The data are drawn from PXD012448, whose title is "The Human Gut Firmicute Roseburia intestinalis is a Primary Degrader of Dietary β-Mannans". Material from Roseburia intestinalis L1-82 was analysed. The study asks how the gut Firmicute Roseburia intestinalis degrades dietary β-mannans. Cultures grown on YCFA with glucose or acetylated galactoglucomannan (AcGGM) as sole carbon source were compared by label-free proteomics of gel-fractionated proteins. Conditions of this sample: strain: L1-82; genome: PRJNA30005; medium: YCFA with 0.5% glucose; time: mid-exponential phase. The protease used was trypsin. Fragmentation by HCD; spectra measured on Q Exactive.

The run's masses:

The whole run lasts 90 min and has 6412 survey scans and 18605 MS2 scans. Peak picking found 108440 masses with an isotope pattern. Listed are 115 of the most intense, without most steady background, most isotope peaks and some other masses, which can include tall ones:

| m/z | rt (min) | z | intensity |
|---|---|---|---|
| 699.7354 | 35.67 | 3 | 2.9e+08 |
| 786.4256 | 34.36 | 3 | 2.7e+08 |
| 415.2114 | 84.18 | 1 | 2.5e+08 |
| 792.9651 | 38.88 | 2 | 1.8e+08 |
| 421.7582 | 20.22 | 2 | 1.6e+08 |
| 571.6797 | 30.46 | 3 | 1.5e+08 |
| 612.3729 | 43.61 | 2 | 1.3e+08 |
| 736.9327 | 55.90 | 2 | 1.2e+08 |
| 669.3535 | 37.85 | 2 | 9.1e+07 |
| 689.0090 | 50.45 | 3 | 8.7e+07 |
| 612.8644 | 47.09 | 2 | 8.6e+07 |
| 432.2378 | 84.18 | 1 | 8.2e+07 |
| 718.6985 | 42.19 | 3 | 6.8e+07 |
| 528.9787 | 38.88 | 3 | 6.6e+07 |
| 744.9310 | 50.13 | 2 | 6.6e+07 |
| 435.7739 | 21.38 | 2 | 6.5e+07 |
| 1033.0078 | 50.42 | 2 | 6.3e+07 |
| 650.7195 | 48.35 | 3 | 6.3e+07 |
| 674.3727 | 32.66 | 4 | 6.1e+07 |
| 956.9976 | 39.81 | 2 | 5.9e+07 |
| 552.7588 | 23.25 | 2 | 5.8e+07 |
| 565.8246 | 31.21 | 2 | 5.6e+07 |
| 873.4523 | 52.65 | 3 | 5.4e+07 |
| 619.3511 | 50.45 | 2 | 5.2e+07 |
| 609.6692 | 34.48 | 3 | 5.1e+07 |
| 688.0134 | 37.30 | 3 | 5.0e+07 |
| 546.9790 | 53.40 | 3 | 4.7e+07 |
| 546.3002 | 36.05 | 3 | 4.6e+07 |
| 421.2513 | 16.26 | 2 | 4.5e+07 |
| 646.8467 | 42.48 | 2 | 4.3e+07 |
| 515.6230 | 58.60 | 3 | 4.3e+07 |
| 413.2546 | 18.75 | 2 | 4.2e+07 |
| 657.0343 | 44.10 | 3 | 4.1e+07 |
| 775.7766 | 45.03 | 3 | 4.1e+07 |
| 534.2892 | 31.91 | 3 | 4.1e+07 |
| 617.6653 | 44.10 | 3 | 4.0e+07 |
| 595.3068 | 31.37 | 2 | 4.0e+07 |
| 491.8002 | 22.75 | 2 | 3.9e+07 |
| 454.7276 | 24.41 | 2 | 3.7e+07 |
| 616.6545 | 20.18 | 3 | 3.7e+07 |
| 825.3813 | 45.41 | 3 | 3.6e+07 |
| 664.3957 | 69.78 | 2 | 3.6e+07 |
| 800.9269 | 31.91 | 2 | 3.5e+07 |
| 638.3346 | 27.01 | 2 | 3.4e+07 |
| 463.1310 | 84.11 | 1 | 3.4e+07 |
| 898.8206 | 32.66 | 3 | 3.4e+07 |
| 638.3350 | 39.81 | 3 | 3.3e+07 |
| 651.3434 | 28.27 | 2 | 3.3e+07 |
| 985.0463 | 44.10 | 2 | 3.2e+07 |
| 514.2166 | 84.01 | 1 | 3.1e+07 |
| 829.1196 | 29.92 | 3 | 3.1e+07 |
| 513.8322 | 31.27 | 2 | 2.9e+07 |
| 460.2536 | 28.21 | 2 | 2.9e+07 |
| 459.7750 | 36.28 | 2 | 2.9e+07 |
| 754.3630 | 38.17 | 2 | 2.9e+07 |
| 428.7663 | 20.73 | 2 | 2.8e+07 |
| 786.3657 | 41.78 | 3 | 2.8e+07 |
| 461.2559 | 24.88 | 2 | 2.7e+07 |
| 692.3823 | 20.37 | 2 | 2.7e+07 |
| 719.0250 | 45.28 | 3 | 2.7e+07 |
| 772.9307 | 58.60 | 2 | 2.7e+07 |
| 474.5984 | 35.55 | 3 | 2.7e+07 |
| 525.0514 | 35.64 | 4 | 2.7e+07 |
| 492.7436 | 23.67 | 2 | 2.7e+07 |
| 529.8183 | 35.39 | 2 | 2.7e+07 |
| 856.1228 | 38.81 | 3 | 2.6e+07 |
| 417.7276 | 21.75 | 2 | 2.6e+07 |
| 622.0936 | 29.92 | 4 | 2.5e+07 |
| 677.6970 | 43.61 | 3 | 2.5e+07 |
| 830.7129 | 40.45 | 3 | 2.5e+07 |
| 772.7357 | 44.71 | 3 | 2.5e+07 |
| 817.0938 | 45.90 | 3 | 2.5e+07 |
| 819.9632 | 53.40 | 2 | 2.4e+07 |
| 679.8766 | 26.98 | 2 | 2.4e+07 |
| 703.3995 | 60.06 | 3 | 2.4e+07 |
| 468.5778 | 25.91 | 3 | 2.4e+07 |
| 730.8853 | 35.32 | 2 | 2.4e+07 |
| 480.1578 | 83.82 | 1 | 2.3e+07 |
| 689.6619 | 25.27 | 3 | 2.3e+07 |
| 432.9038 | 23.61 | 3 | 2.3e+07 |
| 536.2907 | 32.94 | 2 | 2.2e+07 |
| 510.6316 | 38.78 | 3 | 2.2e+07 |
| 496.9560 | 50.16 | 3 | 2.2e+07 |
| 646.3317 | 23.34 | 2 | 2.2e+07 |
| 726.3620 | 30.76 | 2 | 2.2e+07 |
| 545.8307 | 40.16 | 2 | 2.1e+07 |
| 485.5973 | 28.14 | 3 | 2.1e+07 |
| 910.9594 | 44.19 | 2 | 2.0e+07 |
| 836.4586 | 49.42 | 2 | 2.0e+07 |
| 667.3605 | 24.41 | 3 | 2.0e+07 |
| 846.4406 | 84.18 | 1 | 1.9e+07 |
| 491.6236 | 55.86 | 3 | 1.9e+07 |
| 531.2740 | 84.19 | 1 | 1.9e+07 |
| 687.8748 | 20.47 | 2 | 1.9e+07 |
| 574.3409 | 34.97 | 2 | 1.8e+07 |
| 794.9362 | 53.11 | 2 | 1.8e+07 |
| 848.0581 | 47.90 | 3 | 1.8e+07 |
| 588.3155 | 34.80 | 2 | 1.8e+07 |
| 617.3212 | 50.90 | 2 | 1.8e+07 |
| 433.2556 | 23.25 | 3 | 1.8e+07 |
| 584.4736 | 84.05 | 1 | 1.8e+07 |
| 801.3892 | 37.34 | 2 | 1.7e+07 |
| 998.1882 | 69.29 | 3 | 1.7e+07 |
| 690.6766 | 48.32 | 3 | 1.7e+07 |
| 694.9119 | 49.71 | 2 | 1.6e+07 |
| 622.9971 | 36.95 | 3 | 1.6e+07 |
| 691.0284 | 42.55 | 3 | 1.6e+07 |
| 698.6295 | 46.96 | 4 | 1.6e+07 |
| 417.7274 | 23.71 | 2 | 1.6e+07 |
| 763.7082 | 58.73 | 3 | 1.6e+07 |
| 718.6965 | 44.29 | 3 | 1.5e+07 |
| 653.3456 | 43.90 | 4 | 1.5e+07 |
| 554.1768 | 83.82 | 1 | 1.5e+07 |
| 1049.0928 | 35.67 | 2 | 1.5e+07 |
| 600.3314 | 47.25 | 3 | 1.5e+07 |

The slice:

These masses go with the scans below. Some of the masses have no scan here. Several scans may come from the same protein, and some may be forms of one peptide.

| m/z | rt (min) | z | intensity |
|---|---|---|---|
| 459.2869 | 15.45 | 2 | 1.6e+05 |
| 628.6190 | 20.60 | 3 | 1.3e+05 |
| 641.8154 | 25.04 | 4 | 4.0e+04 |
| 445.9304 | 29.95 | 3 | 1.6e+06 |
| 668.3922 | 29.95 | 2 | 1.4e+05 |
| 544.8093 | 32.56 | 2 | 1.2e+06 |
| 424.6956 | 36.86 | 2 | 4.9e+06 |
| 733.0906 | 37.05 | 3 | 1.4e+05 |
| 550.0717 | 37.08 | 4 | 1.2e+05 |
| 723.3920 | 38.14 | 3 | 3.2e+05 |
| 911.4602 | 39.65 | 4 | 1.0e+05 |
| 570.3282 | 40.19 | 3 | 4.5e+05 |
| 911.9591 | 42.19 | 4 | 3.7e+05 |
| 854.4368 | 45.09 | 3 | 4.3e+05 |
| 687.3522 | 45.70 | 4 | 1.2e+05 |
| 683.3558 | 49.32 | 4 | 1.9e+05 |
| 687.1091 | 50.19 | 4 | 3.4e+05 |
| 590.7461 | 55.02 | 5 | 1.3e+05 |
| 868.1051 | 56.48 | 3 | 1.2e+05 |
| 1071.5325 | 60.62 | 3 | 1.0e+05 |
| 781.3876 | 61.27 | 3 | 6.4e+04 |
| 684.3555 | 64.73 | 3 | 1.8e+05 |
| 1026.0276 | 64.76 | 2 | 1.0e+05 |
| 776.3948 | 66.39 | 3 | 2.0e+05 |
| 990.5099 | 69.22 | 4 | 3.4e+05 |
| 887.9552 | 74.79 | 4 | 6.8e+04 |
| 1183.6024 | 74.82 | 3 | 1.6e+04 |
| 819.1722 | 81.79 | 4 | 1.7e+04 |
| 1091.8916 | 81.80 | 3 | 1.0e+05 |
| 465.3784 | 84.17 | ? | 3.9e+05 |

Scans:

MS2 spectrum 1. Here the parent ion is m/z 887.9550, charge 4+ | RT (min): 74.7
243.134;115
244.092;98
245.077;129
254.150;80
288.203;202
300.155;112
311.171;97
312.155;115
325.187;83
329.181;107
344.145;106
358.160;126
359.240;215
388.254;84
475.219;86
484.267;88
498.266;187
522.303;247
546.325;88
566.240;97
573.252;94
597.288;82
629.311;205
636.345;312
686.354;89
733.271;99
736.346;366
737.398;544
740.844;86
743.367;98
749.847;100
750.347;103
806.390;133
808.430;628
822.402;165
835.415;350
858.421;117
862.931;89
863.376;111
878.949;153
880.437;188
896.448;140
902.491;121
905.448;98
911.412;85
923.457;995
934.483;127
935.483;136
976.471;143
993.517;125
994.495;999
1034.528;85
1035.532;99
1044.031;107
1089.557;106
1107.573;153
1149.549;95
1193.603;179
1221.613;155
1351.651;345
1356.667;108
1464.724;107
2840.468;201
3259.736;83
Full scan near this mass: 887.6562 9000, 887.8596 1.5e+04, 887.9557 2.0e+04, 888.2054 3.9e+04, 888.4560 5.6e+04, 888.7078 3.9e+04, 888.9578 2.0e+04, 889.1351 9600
What each peak is: 288.203 (y2); 359.240 (y3); 522.303 (y4); 636.345 (y5); 737.398 (y6); 808.430 (y7); 923.457 (y8); 994.495 (y9); 1107.573 (y10); 1351.651 (y12); 1464.724 (y13); 896.448 (b7); 498.266 (b8++); 629.311 (b10++); 743.367 (b12++); 822.402 (b14++); 878.949 (b15++); 935.483 (b16++); 1221.613 (b21++); 905.448 (y8-H2O); 1089.557 (y10-H2O); 1034.528 (b18-NH3++); 243.134 (int. LE); 245.077 (int. ED); 300.155 (int. DLA); 311.171 (int. LNT-H2O); 329.181 (int. LNT); 344.145 (int. DLD); 358.160 (int. LED)
Best hit: M(ox)KKYETVVFDLDGTLLNTLEDLADATNYALR (0.99)
Source protein: Putative phosphoglycolate phosphatase, bacterial (ROSINTL182_07321, C7GBN6)

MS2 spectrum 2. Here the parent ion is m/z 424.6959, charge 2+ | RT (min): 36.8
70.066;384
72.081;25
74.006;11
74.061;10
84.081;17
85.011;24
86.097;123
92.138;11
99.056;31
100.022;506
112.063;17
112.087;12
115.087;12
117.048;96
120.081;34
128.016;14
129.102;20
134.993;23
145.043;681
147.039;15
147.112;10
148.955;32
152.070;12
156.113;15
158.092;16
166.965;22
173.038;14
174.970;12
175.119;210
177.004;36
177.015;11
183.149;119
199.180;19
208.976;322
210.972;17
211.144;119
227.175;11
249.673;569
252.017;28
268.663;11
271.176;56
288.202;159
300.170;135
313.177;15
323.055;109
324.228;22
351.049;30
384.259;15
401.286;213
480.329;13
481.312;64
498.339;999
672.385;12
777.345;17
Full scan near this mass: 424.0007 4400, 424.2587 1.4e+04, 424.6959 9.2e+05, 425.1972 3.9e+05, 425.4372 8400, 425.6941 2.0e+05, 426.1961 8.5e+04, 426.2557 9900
What each peak is: no ion series assigned
Best hit: no confident match

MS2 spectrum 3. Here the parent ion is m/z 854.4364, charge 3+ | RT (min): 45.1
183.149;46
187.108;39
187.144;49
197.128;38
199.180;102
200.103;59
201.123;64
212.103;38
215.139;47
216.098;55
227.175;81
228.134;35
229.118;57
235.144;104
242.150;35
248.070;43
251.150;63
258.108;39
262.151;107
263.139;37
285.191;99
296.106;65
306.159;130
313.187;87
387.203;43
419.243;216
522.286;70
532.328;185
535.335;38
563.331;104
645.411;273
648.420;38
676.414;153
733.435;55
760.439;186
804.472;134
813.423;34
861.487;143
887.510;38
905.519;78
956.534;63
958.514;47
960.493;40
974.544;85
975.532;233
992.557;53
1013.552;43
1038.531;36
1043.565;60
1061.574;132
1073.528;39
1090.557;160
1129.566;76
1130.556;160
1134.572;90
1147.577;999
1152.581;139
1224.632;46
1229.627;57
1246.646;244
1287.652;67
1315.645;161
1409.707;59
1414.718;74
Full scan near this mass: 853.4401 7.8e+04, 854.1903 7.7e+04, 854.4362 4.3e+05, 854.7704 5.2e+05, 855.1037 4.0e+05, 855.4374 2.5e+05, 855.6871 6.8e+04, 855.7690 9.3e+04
What each peak is: 306.159 (y2); 419.243 (y3); 532.328 (y4); 645.411 (y5); 760.439 (y6); 861.487 (y7); 975.532 (y8); 1090.557 (y9); 1147.577 (y10); 1246.646 (y11); 1409.707 (y12); 200.103 (b3); 313.187 (b4); 563.331 (b6); 676.414 (b7); 733.435 (b8); 804.472 (b9); 905.519 (b10); 992.557 (b11); 1152.581 (b12); 1315.645 (b13); 1414.718 (b14); 1073.528 (y9-NH3); 1129.566 (y10-H2O); 1130.556 (y10-NH3); 1229.627 (y11-NH3); 887.510 (b10-H2O); 974.544 (b11-H2O); 1134.572 (b12-H2O); 285.191 (a4); 535.335 (a6); 648.420 (a7); 1287.652 (a13); 199.180 (int. II-CO); 201.123 (int. DI-CO); 216.098 (int. NT); 227.175 (int. II); 229.118 (int. DI); 235.144 (int. YV-CO); 242.150 (int. AGI); 248.070 (int. SC(cam)); 251.150 (int. IH); 263.139 (int. YV)
Best hit: AAGIIHLGATSC(cam)YVGDNTDIILMR (0.99)
Source protein: Adenylosuccinate lyase (purB, C7GDM6)

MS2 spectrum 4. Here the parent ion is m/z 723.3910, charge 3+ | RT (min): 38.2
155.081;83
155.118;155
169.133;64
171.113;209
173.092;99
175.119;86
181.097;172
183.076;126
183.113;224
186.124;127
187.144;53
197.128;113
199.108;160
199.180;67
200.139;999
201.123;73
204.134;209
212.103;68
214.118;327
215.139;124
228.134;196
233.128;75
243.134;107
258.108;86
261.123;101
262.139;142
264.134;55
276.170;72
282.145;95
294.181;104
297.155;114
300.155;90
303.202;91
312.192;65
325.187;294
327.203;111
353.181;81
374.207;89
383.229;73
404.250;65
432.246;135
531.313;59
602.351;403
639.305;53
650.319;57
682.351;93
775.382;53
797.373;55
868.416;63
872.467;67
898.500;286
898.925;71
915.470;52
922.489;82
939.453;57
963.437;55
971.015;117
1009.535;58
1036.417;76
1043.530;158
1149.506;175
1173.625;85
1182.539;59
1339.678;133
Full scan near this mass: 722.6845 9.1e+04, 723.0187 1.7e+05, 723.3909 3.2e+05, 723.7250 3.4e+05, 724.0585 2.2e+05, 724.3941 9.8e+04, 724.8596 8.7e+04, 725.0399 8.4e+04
What each peak is: 204.134 (y2); 303.202 (y3); 404.250 (y4); 602.351 (y6); 898.500 (y9); 1173.625 (y11); 922.489 (y17++); 971.015 (y18++); 228.134 (b2); 325.187 (b3); 186.124 (y2-H2O); 1009.535 (y10-NH3); 200.139 (a2); 282.145 (int. PTT-H2O); 294.181 (int. LPT-H2O); 297.155 (int. QPA); 300.155 (int. PTT); 312.192 (int. LPT); 383.229 (int. PTLA)
Best hit: NLPTLAFTHFQPAQPTTVGK (0.90)
Source protein: Adenylosuccinate lyase (purB, C7GDM6)

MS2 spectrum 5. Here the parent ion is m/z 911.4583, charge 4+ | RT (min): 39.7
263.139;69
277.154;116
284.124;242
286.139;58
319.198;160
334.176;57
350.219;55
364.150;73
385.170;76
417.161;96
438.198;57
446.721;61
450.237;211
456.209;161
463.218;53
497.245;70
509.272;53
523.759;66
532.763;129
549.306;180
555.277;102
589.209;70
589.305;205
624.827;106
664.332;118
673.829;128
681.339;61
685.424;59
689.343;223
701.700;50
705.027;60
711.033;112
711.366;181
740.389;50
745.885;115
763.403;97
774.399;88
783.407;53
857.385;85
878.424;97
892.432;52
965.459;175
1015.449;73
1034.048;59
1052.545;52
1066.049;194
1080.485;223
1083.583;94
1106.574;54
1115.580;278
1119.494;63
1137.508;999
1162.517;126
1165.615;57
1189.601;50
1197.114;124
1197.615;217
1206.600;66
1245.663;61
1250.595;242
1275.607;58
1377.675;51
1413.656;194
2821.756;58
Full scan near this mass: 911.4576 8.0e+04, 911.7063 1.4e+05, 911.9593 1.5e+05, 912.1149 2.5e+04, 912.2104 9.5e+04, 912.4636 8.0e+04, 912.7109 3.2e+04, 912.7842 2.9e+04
What each peak is: 319.198 (y3); 450.237 (y4); 549.306 (y5); 664.332 (y6); 763.403 (y7); 878.424 (y8); 965.459 (y9); 1080.485 (y10); 1137.508 (y11); 1250.595 (y12); 1413.656 (y13); 509.272 (b5); 892.432 (b8); 446.721 (b8++); 497.245 (b9++); 532.763 (b10++); 589.305 (b11++); 624.827 (b12++); 1377.675 (b13); 689.343 (b13++); 745.885 (b14++); 774.399 (b15++); 1066.049 (b21++); 711.033 (b21+++); 1115.580 (b22++); 1197.114 (b23++); 1119.494 (y11-H2O); 523.759 (b10-H2O++); 1106.574 (b22-H2O++); 263.139 (int. VY); 277.154 (int. YI); 284.124 (int. APD); 286.139 (int. IGD); 334.176 (int. AVY); 385.170 (int. PADT); 417.161 (int. DSDV); 456.209 (int. PADTA); 555.277 (int. PADTAV); 711.366 (b21+++ 13C); 1197.615 (b23++ 13C)
Best hit: KPAPDM(ox)VHTALAELGKPADTAVYIGDSDVDVMTAK (0.99)
Source protein: Putative phosphoglycolate phosphatase, bacterial (ROSINTL182_07321, C7GBN6)

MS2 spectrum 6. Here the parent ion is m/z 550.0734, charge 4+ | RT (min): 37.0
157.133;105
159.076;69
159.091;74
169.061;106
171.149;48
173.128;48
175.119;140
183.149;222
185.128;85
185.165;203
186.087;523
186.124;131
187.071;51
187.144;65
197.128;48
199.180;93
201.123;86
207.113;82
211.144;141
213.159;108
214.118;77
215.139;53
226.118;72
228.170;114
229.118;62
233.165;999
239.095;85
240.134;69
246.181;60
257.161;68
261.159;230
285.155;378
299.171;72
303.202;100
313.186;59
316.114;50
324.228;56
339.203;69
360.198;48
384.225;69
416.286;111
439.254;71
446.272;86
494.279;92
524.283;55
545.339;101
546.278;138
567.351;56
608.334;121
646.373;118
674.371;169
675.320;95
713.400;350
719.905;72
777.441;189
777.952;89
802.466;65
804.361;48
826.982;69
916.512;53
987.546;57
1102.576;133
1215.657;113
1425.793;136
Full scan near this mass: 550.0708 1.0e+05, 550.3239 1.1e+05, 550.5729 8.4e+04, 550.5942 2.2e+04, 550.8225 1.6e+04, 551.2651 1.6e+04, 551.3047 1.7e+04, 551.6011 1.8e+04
What each peak is: 246.181 (y2); 303.202 (y3); 416.286 (y4); 674.371 (y6); 802.466 (y7); 916.512 (y8); 987.546 (y9); 494.279 (y9++); 1102.576 (y10); 1215.657 (y11); 608.334 (y11++); 1425.793 (y13); 713.400 (y13++); 777.441 (y14++); 646.373 (y18+++); 261.159 (b2); 228.170 (y2-H2O); 233.165 (a2); 157.133 (int. IA-CO); 159.076 (int. DA-CO); 183.149 (int. PI-CO); 185.128 (int. IA); 186.087 (int. AN); 186.124 (int. NV-CO); 187.071 (int. DA); 201.123 (int. LD-CO); 211.144 (int. PI); 214.118 (int. NV); 229.118 (int. LD); 285.155 (int. ANV); 299.171 (int. IAN); 313.186 (int. NVV); 324.228 (int. PIL); 384.225 (int. ANVV); 439.254 (int. PILD)
Best hit: FIANVVKPILDANKEELGVK (0.99)
Source protein: Adenylosuccinate lyase (purB, C7GDM6)

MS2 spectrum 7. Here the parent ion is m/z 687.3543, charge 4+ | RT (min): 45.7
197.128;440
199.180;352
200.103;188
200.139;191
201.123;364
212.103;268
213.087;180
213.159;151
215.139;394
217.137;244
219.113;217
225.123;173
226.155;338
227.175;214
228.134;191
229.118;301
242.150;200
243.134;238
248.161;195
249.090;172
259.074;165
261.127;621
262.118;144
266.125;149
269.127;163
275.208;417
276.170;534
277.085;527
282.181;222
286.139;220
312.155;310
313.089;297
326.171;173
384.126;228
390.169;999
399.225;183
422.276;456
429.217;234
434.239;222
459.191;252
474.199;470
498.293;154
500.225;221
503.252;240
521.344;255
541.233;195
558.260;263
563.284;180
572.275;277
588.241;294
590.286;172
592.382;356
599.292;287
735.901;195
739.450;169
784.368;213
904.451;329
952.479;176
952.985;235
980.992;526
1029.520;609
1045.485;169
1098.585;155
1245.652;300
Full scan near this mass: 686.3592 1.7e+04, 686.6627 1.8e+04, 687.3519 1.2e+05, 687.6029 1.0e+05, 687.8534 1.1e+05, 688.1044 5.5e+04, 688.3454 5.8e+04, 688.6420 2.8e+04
What each peak is: 275.208 (y2); 422.276 (y3); 521.344 (y4); 592.382 (y5); 739.450 (y6); 1098.585 (y9); 1245.652 (y10); 735.901 (y12++); 952.479 (y16++); 980.992 (y17++); 1029.520 (y18++); 261.127 (b2); 390.169 (b3); 503.252 (b4); 590.286 (b5); 197.128 (b2-CH4SO); 326.171 (b3-CH4SO); 572.275 (b5-H2O); 212.103 (int. PGG); 262.118 (int. GGF); 474.199 (int. FDNP); 588.241 (int. PGGFDN); 952.985 (y16++ 13C)
Best hit: LM(ox)ELSVPGGFDNPKFEETFAVFKK (0.99)
Source protein: Putative phosphoglycolate phosphatase, bacterial (ROSINTL182_07321, C7GBN6)

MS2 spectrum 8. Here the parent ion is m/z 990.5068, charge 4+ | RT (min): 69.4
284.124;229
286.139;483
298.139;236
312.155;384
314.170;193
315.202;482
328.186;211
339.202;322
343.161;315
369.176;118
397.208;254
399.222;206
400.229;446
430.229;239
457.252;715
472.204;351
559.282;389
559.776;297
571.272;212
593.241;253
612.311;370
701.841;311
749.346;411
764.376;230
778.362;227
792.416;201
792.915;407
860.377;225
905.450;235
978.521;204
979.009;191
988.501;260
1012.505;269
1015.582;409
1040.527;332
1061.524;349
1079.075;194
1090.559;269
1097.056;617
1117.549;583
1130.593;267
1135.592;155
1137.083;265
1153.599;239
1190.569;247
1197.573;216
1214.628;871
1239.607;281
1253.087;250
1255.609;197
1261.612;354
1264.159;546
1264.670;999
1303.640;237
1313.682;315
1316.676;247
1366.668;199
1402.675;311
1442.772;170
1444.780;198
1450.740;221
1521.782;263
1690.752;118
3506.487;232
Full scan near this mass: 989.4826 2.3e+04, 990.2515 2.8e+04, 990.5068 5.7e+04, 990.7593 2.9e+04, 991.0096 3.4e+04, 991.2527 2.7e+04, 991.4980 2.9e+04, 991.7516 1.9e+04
What each peak is: 315.202 (y3); 430.229 (y4); 749.346 (y7); 1061.524 (y10); 1190.569 (y11); 1303.640 (y12); 792.416 (b14++); 1090.559 (b20++); 860.377 (y8-NH3); 792.915 (b14++ 13C)
Best hit: TVKEEGKDNNLLELIAADPEFNLTLEALQSTMDPAK as its M+1 isotope (0.40); TVKEEGKDNNLLELIAADPEFN(deam)LTLEALQSTMDPAK (0.15); other (0.45)
Deamidation and a 13C precursor both add about 1 Da.
Source protein: Adenylosuccinate lyase (purB, C7GDM6), if the peptide is right

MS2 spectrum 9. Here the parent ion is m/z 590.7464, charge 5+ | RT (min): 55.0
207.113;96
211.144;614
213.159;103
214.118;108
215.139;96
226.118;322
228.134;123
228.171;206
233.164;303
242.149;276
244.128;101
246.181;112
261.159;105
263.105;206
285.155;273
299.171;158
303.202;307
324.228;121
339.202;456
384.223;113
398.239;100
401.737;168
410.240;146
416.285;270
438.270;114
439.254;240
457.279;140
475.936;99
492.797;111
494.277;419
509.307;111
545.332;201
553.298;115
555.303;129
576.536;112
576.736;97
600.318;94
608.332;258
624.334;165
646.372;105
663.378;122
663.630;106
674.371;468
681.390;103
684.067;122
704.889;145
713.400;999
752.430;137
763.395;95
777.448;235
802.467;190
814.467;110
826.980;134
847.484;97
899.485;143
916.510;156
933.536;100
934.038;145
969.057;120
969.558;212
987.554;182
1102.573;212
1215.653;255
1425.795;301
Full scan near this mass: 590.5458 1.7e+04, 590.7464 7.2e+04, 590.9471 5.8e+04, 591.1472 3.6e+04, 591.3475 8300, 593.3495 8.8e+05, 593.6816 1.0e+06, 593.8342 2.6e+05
What each peak is: 246.181 (y2); 303.202 (y3); 416.285 (y4); 545.332 (y5); 674.371 (y6); 802.467 (y7); 401.737 (y7++); 916.510 (y8); 987.554 (y9); 494.277 (y9++); 1102.573 (y10); 1215.653 (y11); 608.332 (y11++); 1425.795 (y13); 713.400 (y13++); 475.936 (y13+++); 777.448 (y14++); 826.980 (y15++); 933.536 (y17++); 969.057 (y18++); 646.372 (y18+++); 684.067 (y19+++); 410.240 (b4); 509.307 (b5); 624.334 (b6); 752.430 (b7); 228.171 (y2-H2O); 704.889 (y13-NH3++); 211.144 (int. PI); 214.118 (int. NV); 228.134 (int. QV); 233.164 (int. FI-CO); 242.149 (int. IQ); 244.128 (int. DK); 261.159 (int. FI); 285.155 (int. ANV); 299.171 (int. IAN); 324.228 (int. PIL); 339.202 (int. PIQ); 384.223 (int. ANVV); 398.239 (int. IANV); 438.270 (int. PIQV); 439.254 (int. PILD); 553.298 (int. PIQVD); 681.390 (int. PIQVDK); 934.038 (y17++ 13C); 969.558 (y18++ 13C)
Best hit: APIQVDKFIANVVKPILDANKEELGVK as its M+1 isotope (0.98)
Source protein: Adenylosuccinate lyase (purB, C7GDM6)

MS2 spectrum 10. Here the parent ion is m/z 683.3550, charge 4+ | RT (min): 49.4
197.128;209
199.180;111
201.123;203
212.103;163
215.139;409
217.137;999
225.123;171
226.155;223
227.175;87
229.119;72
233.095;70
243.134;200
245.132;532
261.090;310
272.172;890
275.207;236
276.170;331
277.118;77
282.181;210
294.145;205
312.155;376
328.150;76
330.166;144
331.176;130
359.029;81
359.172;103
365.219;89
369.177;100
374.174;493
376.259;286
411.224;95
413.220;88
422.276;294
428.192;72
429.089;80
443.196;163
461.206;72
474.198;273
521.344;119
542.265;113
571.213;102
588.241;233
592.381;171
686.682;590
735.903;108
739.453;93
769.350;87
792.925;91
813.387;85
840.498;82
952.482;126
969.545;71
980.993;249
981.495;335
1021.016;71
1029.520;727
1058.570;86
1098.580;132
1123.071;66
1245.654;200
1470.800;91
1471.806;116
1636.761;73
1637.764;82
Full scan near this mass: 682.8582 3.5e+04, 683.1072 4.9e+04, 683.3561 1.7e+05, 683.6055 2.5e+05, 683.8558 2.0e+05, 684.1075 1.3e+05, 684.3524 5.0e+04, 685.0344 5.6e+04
Relative to scan 7, this peptide measures about 16.00 Da lighter. Shared peaks include that scan's y5, y6, y9, y10, y12++, y16++, y17++ and y18++. Moved by the same mass: scan 7's b2 to 245.132, b3 to 374.174.
What each peak is: 275.207 (y2); 422.276 (y3); 521.344 (y4); 592.381 (y5); 739.453 (y6); 840.498 (y7); 969.545 (y8); 1098.580 (y9); 1245.654 (y10); 1470.800 (y12); 735.903 (y12++); 792.925 (y13++); 952.482 (y16++); 980.993 (y17++); 1029.520 (y18++); 686.682 (y18+++); 245.132 (b2); 374.174 (b3); 217.137 (a2); 197.128 (int. VP); 201.123 (int. LS); 212.103 (int. NP); 215.139 (int. EL-CO); 225.123 (int. EL-H2O); 226.155 (int. PK); 233.095 (int. ME-CO); 243.134 (int. EL); 261.090 (int. ME); 276.170 (int. KF); 277.118 (int. FE); 312.155 (int. ELS-H2O); 330.166 (int. ELS); 359.172 (int. PGGF); 461.206 (int. MELS); 474.198 (int. FDNP); 588.241 (int. PGGFDN); 981.495 (y17++ 13C); 1471.806 (y12 13C)
Best hit: LMELSVPGGFDNPKFEETFAVFKK (0.98)
Source protein: Putative phosphoglycolate phosphatase, bacterial (ROSINTL182_07321, C7GBN6)

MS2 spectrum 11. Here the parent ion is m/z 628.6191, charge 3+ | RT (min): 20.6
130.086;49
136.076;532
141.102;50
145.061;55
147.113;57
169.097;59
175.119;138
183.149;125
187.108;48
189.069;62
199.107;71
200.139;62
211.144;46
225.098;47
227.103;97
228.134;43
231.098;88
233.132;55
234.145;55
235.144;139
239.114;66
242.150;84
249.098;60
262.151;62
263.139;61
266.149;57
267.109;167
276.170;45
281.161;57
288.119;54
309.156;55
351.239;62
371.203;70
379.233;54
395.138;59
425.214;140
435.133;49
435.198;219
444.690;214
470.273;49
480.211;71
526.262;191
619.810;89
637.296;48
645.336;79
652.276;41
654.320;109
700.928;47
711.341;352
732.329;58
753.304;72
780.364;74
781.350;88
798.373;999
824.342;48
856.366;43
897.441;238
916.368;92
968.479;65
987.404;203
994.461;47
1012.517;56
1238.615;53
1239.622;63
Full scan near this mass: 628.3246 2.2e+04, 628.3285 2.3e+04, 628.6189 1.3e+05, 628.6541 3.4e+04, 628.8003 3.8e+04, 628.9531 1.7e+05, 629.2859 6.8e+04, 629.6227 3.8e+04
What each peak is: 175.119 (y1); 262.151 (y2); 425.214 (y3); 526.262 (y4); 654.320 (y5); 711.341 (y6); 798.373 (y7); 897.441 (y8); 968.479 (y9); 189.069 (b2); 753.304 (b6); 916.368 (b7); 987.404 (b8); 637.296 (y5-NH3); 780.364 (y7-H2O); 781.350 (y7-NH3); 145.061 (int. SG); 169.097 (int. VS-H2O); 187.108 (int. VS); 276.170 (int. FK); 395.138 (int. C(cam)YA); 480.211 (int. QTYS); 136.076 (immonium Y)
Best hit: MGFKEC(cam)YAVSGQTYSR (0.99)
Source protein: Adenylosuccinate lyase (purB, C7GDM6)

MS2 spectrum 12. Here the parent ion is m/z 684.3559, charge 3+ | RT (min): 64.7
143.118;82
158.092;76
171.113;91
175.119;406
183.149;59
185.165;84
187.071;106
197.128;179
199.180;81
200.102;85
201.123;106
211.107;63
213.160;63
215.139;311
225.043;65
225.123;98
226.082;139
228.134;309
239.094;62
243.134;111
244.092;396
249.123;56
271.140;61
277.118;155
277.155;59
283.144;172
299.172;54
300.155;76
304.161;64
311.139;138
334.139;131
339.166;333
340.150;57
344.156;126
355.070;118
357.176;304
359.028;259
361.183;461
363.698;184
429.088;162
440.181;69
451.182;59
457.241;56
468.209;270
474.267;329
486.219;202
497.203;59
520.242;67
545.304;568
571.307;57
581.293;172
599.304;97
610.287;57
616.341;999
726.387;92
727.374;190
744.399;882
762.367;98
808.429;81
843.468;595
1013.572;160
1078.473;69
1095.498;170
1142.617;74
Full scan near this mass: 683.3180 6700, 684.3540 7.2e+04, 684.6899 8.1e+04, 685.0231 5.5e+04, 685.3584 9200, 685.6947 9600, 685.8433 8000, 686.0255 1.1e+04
What each peak is: 175.119 (y1); 304.161 (y2); 361.183 (y3); 474.267 (y4); 545.304 (y5); 616.341 (y6); 744.399 (y7); 843.468 (y8); 1013.572 (y10); 1142.617 (y11); 243.134 (b2); 357.176 (b3); 486.219 (b4); 599.304 (b5); 762.367 (b6); 1095.498 (b9); 158.092 (y1-NH3); 344.156 (y3-NH3); 457.241 (y4-NH3); 726.387 (y7-H2O); 727.374 (y7-NH3); 363.698 (y7-H2O++); 225.123 (b2-H2O); 339.166 (b3-H2O); 340.150 (b3-NH3); 468.209 (b4-H2O); 581.293 (b5-H2O); 1078.473 (b9-NH3); 215.139 (a2); 571.307 (a5); 143.118 (int. GI-CO); 171.113 (int. GI); 185.165 (int. IV-CO); 187.071 (int. EG); 200.102 (int. QA); 213.160 (int. IV); 226.082 (int. NE-H2O); 228.134 (int. LN); 244.092 (int. NE); 249.123 (int. FE-CO); 271.140 (int. QAA); 277.118 (int. FE); 277.155 (int. IY); 283.144 (int. YF-CO); 299.172 (int. VQA); 300.155 (int. EGI); 311.139 (int. YF); 334.139 (int. FEG); 440.181 (int. YFE); 497.203 (int. YFEG); 520.242 (int. NEIY)
Best hit: ELNEIYFEGIVQAAIGER (0.99)
Source protein: Putative phosphoglycolate phosphatase, bacterial (ROSINTL182_07321, C7GBN6)

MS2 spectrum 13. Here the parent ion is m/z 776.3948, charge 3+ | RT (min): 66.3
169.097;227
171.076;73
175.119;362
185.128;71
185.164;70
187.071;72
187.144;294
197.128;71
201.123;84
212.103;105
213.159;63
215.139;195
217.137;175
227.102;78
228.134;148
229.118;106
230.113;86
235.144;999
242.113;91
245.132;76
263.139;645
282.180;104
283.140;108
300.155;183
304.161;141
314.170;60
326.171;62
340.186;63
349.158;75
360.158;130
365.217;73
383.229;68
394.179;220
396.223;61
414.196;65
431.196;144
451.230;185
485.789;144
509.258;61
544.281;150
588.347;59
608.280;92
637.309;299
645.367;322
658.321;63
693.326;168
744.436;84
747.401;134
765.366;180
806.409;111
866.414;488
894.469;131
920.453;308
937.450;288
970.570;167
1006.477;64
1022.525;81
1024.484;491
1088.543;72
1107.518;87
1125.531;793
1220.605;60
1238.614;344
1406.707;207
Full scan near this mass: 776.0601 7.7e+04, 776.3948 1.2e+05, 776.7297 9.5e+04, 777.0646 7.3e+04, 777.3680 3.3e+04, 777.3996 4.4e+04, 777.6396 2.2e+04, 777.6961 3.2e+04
What each peak is: 175.119 (y1); 304.161 (y2); 451.230 (y3); 637.309 (y4); 765.366 (y5); 866.414 (y6); 937.450 (y7); 1024.484 (y8); 1125.531 (y9); 1238.614 (y10); 1406.707 (y12); 263.139 (b2); 394.179 (b3); 693.326 (b6); 806.409 (b7); 920.453 (b8); 1088.543 (b10); 1006.477 (y8-H2O); 1107.518 (y9-H2O); 1220.605 (y10-H2O); 235.144 (a2); 169.097 (int. PA); 185.128 (int. AL); 187.071 (int. DA); 187.144 (int. IT-CO); 197.128 (int. IT-H2O); 201.123 (int. ID-CO); 212.103 (int. NP); 215.139 (int. IT); 217.137 (int. MI-CO); 228.134 (int. LN); 229.118 (int. ID); 230.113 (int. TQ); 245.132 (int. MI); 282.180 (int. PAI); 283.140 (int. NPA); 300.155 (int. IDA); 360.158 (int. MID); 383.229 (int. PAIT); 396.223 (int. ALNP); 414.196 (int. DALN); 431.196 (int. MIDA)
Best hit: YVMIDALNPAITSATQWFER as its M+1 isotope (0.99)
Source protein: Adenylosuccinate lyase (purB, C7GDM6)

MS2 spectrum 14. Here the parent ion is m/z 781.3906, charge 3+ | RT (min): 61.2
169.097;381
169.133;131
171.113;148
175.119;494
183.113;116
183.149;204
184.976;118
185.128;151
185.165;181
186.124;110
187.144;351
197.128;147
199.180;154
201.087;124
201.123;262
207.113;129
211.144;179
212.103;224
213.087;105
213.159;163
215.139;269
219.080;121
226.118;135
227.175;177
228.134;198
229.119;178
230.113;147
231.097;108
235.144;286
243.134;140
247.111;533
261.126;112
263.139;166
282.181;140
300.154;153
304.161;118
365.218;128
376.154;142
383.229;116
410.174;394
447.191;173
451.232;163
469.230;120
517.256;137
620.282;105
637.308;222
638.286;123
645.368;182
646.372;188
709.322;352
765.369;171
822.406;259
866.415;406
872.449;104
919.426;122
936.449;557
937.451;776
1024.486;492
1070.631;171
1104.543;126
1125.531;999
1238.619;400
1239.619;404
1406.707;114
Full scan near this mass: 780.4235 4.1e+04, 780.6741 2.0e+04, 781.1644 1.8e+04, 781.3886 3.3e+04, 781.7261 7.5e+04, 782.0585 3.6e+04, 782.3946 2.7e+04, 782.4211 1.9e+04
What each peak is: 175.119 (y1); 304.161 (y2); 451.232 (y3); 226.118 (y3++); 637.308 (y4); 765.369 (y5); 866.415 (y6); 937.451 (y7); 469.230 (y7++); 1024.486 (y8); 1125.531 (y9); 1238.619 (y10); 1406.707 (y12); 263.139 (b2); 410.174 (b3); 638.286 (b5); 709.322 (b6); 822.406 (b7); 936.449 (b8); 1104.543 (b10); 872.449 (b8-CH4SO); 919.426 (b8-NH3); 235.144 (a2); 169.097 (int. PA); 185.128 (int. AL); 187.144 (int. IT-CO); 197.128 (int. IT-H2O); 201.123 (int. ID-CO); 212.103 (int. NP); 215.139 (int. IT); 228.134 (int. LN); 229.119 (int. ID); 230.113 (int. TQ); 247.111 (int. VM(ox)); 261.126 (int. M(ox)I); 282.181 (int. PAI); 300.154 (int. IDA); 376.154 (int. M(ox)ID); 383.229 (int. PAIT); 447.191 (int. M(ox)IDA); 1239.619 (y10 13C)
Best hit: YVM(ox)IDALNPAITSATQWFER (0.99)
Source protein: Adenylosuccinate lyase (purB, C7GDM6)

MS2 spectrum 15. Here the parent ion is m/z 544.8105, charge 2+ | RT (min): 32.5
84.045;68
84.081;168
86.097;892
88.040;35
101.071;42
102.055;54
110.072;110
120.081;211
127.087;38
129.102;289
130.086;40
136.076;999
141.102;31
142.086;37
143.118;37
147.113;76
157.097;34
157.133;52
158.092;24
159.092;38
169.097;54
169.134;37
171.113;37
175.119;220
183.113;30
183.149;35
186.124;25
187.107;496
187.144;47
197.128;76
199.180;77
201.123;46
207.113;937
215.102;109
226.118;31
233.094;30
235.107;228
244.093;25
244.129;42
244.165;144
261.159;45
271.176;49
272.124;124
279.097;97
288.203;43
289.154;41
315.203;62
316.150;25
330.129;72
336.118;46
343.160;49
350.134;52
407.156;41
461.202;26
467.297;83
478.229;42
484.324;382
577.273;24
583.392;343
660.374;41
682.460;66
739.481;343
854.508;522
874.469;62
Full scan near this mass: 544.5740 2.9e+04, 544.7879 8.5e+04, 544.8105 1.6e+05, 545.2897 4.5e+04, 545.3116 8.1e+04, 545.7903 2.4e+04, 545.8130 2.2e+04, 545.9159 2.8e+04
What each peak is: 175.119 (y1); 288.203 (y2); 484.324 (y4); 583.392 (y5); 682.460 (y6); 739.481 (y7); 854.508 (y8); 235.107 (b2); 350.134 (b3); 407.156 (b4); 158.092 (y1-NH3); 271.176 (y2-NH3); 467.297 (y4-NH3); 207.113 (a2); 129.102 (int. GV-CO); 157.097 (int. GV); 169.134 (int. VP-CO); 197.128 (int. VP); 272.124 (int. DGV); 279.097 (int. YD); 336.118 (int. YDG); 86.097 (immonium L/I); 88.040 (immonium D); 136.076 (immonium Y)
Best hit: AYDGVVPVLR (0.99)
Source protein: Putative phosphoglycolate phosphatase, bacterial (ROSINTL182_07321, C7GBN6)

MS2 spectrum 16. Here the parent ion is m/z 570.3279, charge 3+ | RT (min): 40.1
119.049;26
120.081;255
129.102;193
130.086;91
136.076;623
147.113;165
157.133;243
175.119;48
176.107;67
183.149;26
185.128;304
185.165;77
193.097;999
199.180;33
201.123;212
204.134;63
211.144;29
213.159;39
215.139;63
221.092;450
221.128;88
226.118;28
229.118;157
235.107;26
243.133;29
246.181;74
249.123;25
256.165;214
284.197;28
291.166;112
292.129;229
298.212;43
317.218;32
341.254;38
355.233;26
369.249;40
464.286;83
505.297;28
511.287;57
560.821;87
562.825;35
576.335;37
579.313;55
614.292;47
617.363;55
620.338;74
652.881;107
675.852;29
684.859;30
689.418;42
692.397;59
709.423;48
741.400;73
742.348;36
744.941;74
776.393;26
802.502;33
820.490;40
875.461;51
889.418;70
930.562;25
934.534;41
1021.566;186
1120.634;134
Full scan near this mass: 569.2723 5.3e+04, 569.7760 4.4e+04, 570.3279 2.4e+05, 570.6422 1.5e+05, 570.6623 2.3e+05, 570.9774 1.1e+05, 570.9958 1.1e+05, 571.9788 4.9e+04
What each peak is: 147.113 (y1); 246.181 (y2); 317.218 (y3); 464.286 (y4); 579.313 (y5); 692.397 (y6); 820.490 (y7); 934.534 (y8); 1021.566 (y9); 511.287 (y9++); 1120.634 (y10); 560.821 (y10++); 617.363 (y11++); 652.881 (y12++); 709.423 (y13++); 744.941 (y14++); 221.092 (b2); 292.129 (b3); 129.102 (y1-H2O); 130.086 (y1-NH3); 193.097 (a2); 157.133 (int. AL-CO); 185.128 (int. AL); 185.165 (int. IV-CO); 201.123 (int. ID-CO); 213.159 (int. IV); 229.118 (int. ID); 235.107 (int. YA); 256.165 (int. ALA); 284.197 (int. AIV); 298.212 (int. LAI); 369.249 (int. ALAI); 120.081 (immonium F); 136.076 (immonium Y)
Best hit: GYALAIVSNKIDFAVK (0.99)
Source protein: Putative phosphoglycolate phosphatase, bacterial (ROSINTL182_07321, C7GBN6)

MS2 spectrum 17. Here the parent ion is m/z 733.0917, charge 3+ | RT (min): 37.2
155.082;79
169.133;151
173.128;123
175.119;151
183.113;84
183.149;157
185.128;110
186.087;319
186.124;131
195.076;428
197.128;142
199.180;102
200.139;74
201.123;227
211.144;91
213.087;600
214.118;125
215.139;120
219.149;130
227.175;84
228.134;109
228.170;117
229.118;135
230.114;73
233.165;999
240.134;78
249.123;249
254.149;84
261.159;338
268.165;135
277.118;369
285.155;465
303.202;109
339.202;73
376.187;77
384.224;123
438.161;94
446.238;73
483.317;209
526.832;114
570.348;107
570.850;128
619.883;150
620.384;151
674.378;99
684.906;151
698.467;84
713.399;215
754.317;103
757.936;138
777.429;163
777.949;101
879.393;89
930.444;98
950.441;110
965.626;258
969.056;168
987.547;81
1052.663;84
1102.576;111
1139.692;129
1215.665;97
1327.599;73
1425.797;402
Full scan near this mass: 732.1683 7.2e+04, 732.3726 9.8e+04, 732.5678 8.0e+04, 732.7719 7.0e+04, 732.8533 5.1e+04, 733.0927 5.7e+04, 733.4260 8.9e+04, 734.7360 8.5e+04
Same neutral mass as scan 6, in a different charge state and at about the same time. The peaks in common include scan 6's b2, y3, y6, y9, y10, y11, y13 and y13++.
What each peak is: 303.202 (y3); 674.378 (y6); 987.547 (y9); 1102.576 (y10); 1215.665 (y11); 1425.797 (y13); 713.399 (y13++); 969.056 (y18++); 261.159 (b2); 446.238 (b4); 228.170 (y2-H2O); 233.165 (a2); 285.155 (int. ANV); 384.224 (int. ANVV)
Best hit: FIANVVKPILDANKEELGVK (0.90)
Source protein: Adenylosuccinate lyase (purB, C7GDM6)

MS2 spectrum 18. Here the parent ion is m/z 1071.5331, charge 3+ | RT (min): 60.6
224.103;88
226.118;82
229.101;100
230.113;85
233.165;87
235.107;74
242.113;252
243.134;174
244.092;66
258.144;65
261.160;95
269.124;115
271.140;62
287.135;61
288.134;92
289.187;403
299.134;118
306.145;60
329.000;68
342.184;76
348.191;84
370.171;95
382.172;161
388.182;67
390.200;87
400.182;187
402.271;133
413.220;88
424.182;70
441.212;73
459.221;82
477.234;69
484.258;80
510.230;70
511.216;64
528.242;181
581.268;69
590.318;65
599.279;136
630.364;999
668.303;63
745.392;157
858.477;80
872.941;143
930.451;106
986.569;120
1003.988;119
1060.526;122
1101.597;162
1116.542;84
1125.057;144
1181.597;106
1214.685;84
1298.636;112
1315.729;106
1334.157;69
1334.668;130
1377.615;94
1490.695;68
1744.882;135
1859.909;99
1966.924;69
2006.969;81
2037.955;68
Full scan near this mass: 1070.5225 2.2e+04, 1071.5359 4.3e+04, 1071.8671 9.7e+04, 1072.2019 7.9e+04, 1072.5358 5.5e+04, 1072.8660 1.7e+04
What each peak is: 289.187 (y3); 402.271 (y4); 630.364 (y6); 745.392 (y7); 858.477 (y8); 986.569 (y9); 1101.597 (y10); 1214.685 (y11); 1315.729 (y12); 1744.882 (y16); 872.941 (y16++); 1859.909 (y17); 930.451 (y17++); 2006.969 (y18); 1003.988 (y18++); 1060.526 (y19++); 1125.057 (y20++); 1181.597 (y21++); 1298.636 (y23++); 1334.157 (y24++); 1116.542 (y20-NH3++); 242.113 (b3-H2O); 299.134 (b4-H2O); 400.182 (b5-H2O); 528.242 (b6-H2O); 599.279 (b7-H2O); 229.101 (int. PM); 230.113 (int. TQ); 233.165 (int. FL-CO); 235.107 (int. SF); 243.134 (int. LE); 244.092 (int. DQ); 261.160 (int. FL); 269.124 (int. GTQ-H2O); 287.135 (int. GTQ); 288.134 (int. ASF-H2O); 306.145 (int. ASF); 342.184 (int. PMI); 348.191 (int. SFL); 388.182 (int. TGTQ); 390.200 (int. FLE); 413.220 (int. PMIA); 477.234 (int. SFLE); 484.258 (int. PMIAA); 1334.668 (y24++ 13C)
Best hit: GTTGTQASFLELFDGDQETIDKIDPMIAAK (0.99)
Source protein: Adenylosuccinate lyase (purB, C7GDM6)

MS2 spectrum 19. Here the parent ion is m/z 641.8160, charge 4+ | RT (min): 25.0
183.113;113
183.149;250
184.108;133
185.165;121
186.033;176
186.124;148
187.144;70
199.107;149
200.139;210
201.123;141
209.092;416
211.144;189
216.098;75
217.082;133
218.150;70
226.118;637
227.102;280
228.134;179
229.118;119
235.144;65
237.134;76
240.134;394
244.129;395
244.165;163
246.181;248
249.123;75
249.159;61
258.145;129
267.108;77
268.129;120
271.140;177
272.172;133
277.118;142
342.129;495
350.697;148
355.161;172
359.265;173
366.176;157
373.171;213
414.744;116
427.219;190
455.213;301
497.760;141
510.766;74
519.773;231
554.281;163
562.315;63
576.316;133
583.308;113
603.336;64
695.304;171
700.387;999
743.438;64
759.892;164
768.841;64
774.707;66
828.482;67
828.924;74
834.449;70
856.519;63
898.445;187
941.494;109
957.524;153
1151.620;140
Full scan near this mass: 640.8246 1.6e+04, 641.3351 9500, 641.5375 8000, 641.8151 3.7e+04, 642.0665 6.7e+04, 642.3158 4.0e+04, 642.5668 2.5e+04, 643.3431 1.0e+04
What each peak is: 246.181 (y2); 359.265 (y3); 603.336 (y5); 700.387 (y6); 350.697 (y6++); 828.482 (y7); 414.744 (y7++); 957.524 (y8); 759.892 (y14++); 244.129 (b2); 373.171 (b3); 695.304 (b12++); 768.841 (b13++); 226.118 (b2-H2O); 227.102 (b2-NH3); 355.161 (b3-H2O); 342.129 (int. PED); 455.213 (int. PEDI); 554.281 (int. PEDIV)
Best hit: DKEFLM(ox)EHGATNFAEKPEDIVK (0.99)
Source protein: Putative phosphoglycolate phosphatase, bacterial (ROSINTL182_07321, C7GBN6)

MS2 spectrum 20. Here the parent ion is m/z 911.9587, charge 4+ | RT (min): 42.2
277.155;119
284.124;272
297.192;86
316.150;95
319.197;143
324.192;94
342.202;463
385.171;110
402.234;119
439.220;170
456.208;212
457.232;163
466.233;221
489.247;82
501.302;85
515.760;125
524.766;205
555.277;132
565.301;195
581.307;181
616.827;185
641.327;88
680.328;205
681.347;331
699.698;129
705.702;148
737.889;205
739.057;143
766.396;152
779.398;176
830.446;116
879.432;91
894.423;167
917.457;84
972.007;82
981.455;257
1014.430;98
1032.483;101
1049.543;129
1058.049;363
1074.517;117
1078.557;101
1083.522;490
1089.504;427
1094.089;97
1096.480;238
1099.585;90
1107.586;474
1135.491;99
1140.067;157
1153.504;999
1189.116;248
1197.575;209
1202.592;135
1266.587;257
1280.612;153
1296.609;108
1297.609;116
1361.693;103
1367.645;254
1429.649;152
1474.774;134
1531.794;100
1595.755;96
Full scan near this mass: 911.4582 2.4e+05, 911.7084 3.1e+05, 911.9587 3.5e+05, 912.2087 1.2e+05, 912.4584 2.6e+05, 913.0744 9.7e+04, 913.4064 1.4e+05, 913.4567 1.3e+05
What each peak is: 319.197 (y3); 466.233 (y4); 565.301 (y5); 680.328 (y6); 779.398 (y7); 894.423 (y8); 981.455 (y9); 1096.480 (y10); 1153.504 (y11); 1266.587 (y12); 1429.649 (y13); 879.432 (y34++++); 297.192 (b3); 489.247 (b9++); 524.766 (b10++); 581.307 (b11++); 616.827 (b12++); 1361.693 (b13); 681.347 (b13++); 1474.774 (b14); 737.889 (b14++); 1531.794 (b15); 766.396 (b15++); 830.446 (b16++); 972.007 (b19++); 1058.049 (b21++); 705.702 (b21+++); 1107.586 (b22++); 1189.116 (b23++); 402.234 (y4-CH4SO); 501.302 (y5-CH4SO); 917.457 (y9-CH4SO); 1032.483 (y10-CH4SO); 1089.504 (y11-CH4SO); 1135.491 (y11-H2O); 1202.592 (y12-CH4SO); 1197.575 (y23-NH3++); 515.760 (b10-H2O++); 1049.543 (b21-NH3++); 277.155 (int. YI); 284.124 (int. APD); 385.171 (int. PADT); 456.208 (int. PADTA); 555.277 (int. PADTAV)
Best hit: KPAPDMVHTALAELGKPADTAVYIGDSDVDVM(ox)TAK as its M+2 isotope (0.99)
Source protein: Putative phosphoglycolate phosphatase, bacterial (ROSINTL182_07321, C7GBN6)

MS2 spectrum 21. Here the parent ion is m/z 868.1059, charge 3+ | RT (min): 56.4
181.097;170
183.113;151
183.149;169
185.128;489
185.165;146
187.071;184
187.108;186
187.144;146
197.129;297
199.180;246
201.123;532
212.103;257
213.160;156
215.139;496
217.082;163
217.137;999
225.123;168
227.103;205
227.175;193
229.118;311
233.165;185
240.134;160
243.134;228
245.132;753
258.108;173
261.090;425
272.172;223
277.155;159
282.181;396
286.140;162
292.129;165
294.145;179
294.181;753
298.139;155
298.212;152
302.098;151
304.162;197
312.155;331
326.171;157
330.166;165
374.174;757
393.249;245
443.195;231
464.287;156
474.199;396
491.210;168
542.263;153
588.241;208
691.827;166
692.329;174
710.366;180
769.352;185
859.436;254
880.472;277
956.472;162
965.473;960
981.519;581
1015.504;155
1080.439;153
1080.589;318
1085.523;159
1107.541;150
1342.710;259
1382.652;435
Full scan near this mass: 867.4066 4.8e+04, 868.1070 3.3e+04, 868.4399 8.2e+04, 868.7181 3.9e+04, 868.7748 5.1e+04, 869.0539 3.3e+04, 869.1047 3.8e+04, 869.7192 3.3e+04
Relative to scan 10, this peptide measures about 128.10 Da lighter. The peaks in common include scan 10's b2 and b3. Moved by the same mass, divided by the ion's charge: scan 10's y3 to 294.181 (y2 here), y4 to 393.249 (y3 here), y5 to 464.287 (y4 here), y12 to 1342.710 (y11 here), y18++ to 965.473 (y17++ here).
What each peak is: 294.181 (y2); 393.249 (y3); 197.129 (y3++); 464.287 (y4); 1342.710 (y11); 965.473 (y17++); 245.132 (b2); 374.174 (b3); 277.155 (y2-NH3); 956.472 (y17-H2O++); 217.137 (a2); 212.103 (int. PGG); 312.155 (int. ELS-H2O); 330.166 (int. ELS); 474.199 (int. FDNP); 588.241 (int. PGGFDN)
Best hit: LMELSVPGGFDNPKFEETFAVFK (0.90)
Source protein: Putative phosphoglycolate phosphatase, bacterial (ROSINTL182_07321, C7GBN6)

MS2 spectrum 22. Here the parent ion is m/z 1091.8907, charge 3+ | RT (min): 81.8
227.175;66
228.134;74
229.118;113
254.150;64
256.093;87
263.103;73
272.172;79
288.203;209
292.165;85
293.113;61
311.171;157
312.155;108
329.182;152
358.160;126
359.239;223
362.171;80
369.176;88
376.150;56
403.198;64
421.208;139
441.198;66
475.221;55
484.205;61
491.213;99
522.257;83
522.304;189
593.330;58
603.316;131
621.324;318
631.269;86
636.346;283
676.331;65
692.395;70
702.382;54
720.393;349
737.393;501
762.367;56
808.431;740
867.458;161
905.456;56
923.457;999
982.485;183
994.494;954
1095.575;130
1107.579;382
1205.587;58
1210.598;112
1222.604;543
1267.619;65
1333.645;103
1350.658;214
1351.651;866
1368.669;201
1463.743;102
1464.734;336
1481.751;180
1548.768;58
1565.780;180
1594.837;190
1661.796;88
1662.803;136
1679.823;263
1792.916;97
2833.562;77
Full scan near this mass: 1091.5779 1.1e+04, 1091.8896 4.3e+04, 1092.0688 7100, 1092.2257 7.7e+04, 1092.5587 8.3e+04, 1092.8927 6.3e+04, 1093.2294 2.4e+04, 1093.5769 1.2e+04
Relative to scan 1, the neutral mass is about 275.14 Da lighter. The peaks in common include scan 1's y5, y6, y7, y8, y9, y10, y12 and y13.
What each peak is: 288.203 (y2); 359.239 (y3); 522.304 (y4); 636.346 (y5); 737.393 (y6); 808.431 (y7); 923.457 (y8); 994.494 (y9); 1107.579 (y10); 1222.604 (y11); 1351.651 (y12); 676.331 (y12++); 1464.734 (y13); 1565.780 (y14); 1679.823 (y15); 1792.916 (y16); 292.165 (b2); 421.208 (b3); 522.257 (b4); 621.324 (b5); 720.393 (b6); 867.458 (b7); 982.485 (b8); 1095.575 (b9); 1210.598 (b10); 1267.619 (b11); 1368.669 (b12); 1481.751 (b13); 1594.837 (b14); 1205.587 (y11-NH3); 1333.645 (y12-H2O); 1662.803 (y15-NH3); 403.198 (b3-H2O); 603.316 (b5-H2O); 702.382 (b6-H2O); 1350.658 (b12-H2O); 1463.743 (b13-H2O); 593.330 (a5); 692.395 (a6); 227.175 (int. LL); 228.134 (int. LN); 229.118 (int. DL); 263.103 (int. FD); 293.113 (int. YE); 311.171 (int. LNT-H2O); 329.182 (int. LNT); 358.160 (int. LED); 362.171 (int. VFD); 491.213 (int. FDLD)
Best hit: KYETVVFDLDGTLLNTLEDLADATNYALR (0.99)
Source protein: Putative phosphoglycolate phosphatase, bacterial (ROSINTL182_07321, C7GBN6)

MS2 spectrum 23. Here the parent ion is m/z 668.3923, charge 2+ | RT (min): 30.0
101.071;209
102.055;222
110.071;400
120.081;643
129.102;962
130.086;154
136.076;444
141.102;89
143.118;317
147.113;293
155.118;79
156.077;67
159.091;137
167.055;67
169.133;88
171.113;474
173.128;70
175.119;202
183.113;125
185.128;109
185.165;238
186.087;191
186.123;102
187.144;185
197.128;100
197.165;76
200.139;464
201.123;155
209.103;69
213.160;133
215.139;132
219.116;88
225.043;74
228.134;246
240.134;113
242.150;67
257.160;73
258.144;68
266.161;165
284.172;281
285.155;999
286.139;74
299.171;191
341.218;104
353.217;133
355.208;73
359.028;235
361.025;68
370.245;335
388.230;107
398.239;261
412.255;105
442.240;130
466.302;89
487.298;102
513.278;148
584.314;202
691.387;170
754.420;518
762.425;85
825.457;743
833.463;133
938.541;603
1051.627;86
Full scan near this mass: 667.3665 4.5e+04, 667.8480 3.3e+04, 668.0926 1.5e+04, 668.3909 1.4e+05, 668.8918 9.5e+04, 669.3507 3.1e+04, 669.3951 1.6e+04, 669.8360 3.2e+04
What each peak is: 147.113 (y1); 284.172 (y2); 355.208 (y3); 442.240 (y4); 513.278 (y5); 584.314 (y6); 754.420 (y8); 825.457 (y9); 938.541 (y10); 1051.627 (y11); 171.113 (b2); 285.155 (b3); 398.239 (b4); 129.102 (y1-H2O); 130.086 (y1-NH3); 266.161 (y2-H2O); 143.118 (a2); 257.160 (a3); 370.245 (a4); 185.128 (int. LA); 186.087 (int. AN); 200.139 (int. NI-CO); 209.103 (int. AH); 228.134 (int. NI); 242.150 (int. LAG); 299.171 (int. ANI); 341.218 (int. NIL); 412.255 (int. ANIL); 110.071 (immonium H)
Best hit: VANILAGIAASAHK (0.99)
Source protein: Adenylosuccinate lyase (purB, C7GDM6)

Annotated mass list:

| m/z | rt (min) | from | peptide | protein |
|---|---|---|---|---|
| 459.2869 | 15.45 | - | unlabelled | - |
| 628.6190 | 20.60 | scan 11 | MGFKEC(cam)YAVSGQTYSR | purB |
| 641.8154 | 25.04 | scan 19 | DKEFLM(ox)EHGATNFAEKPEDIVK | Putative phosphoglycolate phosphatase, bacterial (C7GBN6) |
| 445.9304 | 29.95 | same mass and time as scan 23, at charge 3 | VANILAGIAASAHK | purB |
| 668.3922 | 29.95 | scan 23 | VANILAGIAASAHK | purB |
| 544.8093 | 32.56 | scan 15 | AYDGVVPVLR | Putative phosphoglycolate phosphatase, bacterial (C7GBN6) |
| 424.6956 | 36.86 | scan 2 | unlabelled | - |
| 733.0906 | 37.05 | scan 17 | FIANVVKPILDANKEELGVK | purB |
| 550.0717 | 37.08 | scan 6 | FIANVVKPILDANKEELGVK | purB |
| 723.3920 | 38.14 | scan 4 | NLPTLAFTHFQPAQPTTVGK | purB |
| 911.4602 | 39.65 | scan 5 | KPAPDM(ox)VHTALAELGKPADTAVYIGDSDVDVMTAK | Putative phosphoglycolate phosphatase, bacterial (C7GBN6) |
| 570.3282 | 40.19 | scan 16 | GYALAIVSNKIDFAVK | Putative phosphoglycolate phosphatase, bacterial (C7GBN6) |
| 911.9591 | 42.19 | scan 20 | KPAPDMVHTALAELGKPADTAVYIGDSDVDVM(ox)TAK as its M+2 isotope | Putative phosphoglycolate phosphatase, bacterial (C7GBN6) |
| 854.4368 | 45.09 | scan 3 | AAGIIHLGATSC(cam)YVGDNTDIILMR | purB |
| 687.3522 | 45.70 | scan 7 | LM(ox)ELSVPGGFDNPKFEETFAVFKK | Putative phosphoglycolate phosphatase, bacterial (C7GBN6) |
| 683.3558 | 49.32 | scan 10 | LMELSVPGGFDNPKFEETFAVFKK | Putative phosphoglycolate phosphatase, bacterial (C7GBN6) |
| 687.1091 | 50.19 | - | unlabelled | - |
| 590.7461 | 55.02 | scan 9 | APIQVDKFIANVVKPILDANKEELGVK as its M+1 isotope | purB |
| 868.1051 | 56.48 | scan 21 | LMELSVPGGFDNPKFEETFAVFK | Putative phosphoglycolate phosphatase, bacterial (C7GBN6) |
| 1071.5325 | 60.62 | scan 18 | GTTGTQASFLELFDGDQETIDKIDPMIAAK | purB |
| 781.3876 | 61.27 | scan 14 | YVM(ox)IDALNPAITSATQWFER | purB |
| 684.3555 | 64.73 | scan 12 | ELNEIYFEGIVQAAIGER | Putative phosphoglycolate phosphatase, bacterial (C7GBN6) |
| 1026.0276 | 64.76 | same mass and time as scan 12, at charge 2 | ELNEIYFEGIVQAAIGER | Putative phosphoglycolate phosphatase, bacterial (C7GBN6) |
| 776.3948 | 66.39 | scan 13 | YVMIDALNPAITSATQWFER as its M+1 isotope | purB |
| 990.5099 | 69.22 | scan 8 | TVKEEGKDNNLLELIAADPEFNLTLEALQSTMDPAK as its M+1 isotope (only a guess) | purB, if the peptide is right |
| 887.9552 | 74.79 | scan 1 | M(ox)KKYETVVFDLDGTLLNTLEDLADATNYALR | Putative phosphoglycolate phosphatase, bacterial (C7GBN6) |
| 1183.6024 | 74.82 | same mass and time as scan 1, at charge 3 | M(ox)KKYETVVFDLDGTLLNTLEDLADATNYALR | Putative phosphoglycolate phosphatase, bacterial (C7GBN6) |
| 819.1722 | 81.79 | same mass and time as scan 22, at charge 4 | KYETVVFDLDGTLLNTLEDLADATNYALR | Putative phosphoglycolate phosphatase, bacterial (C7GBN6) |
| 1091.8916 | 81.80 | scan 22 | KYETVVFDLDGTLLNTLEDLADATNYALR | Putative phosphoglycolate phosphatase, bacterial (C7GBN6) |
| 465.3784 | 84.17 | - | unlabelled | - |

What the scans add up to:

- Scans 1, 5, 7, 10, 12, 15, 16, 19, 20, 21 and 22: 9 peptides of Putative phosphoglycolate phosphatase, bacterial (ROSINTL182_07321, C7GBN6). These scans cover residues 16-46, 69-92, 104-113, 119-152, 158-192 and 207-228 of its 232 residues.
- Scans 3, 4, 6, 9, 11, 13, 14, 17, 18 and 23: 8 peptides of Adenylosuccinate lyase (purB, C7GDM6). These scans cover residues 107-130, 156-175, 205-250, 256-269, 315-334 and 458-484 of its 489 residues. Scan 8 may belong here too.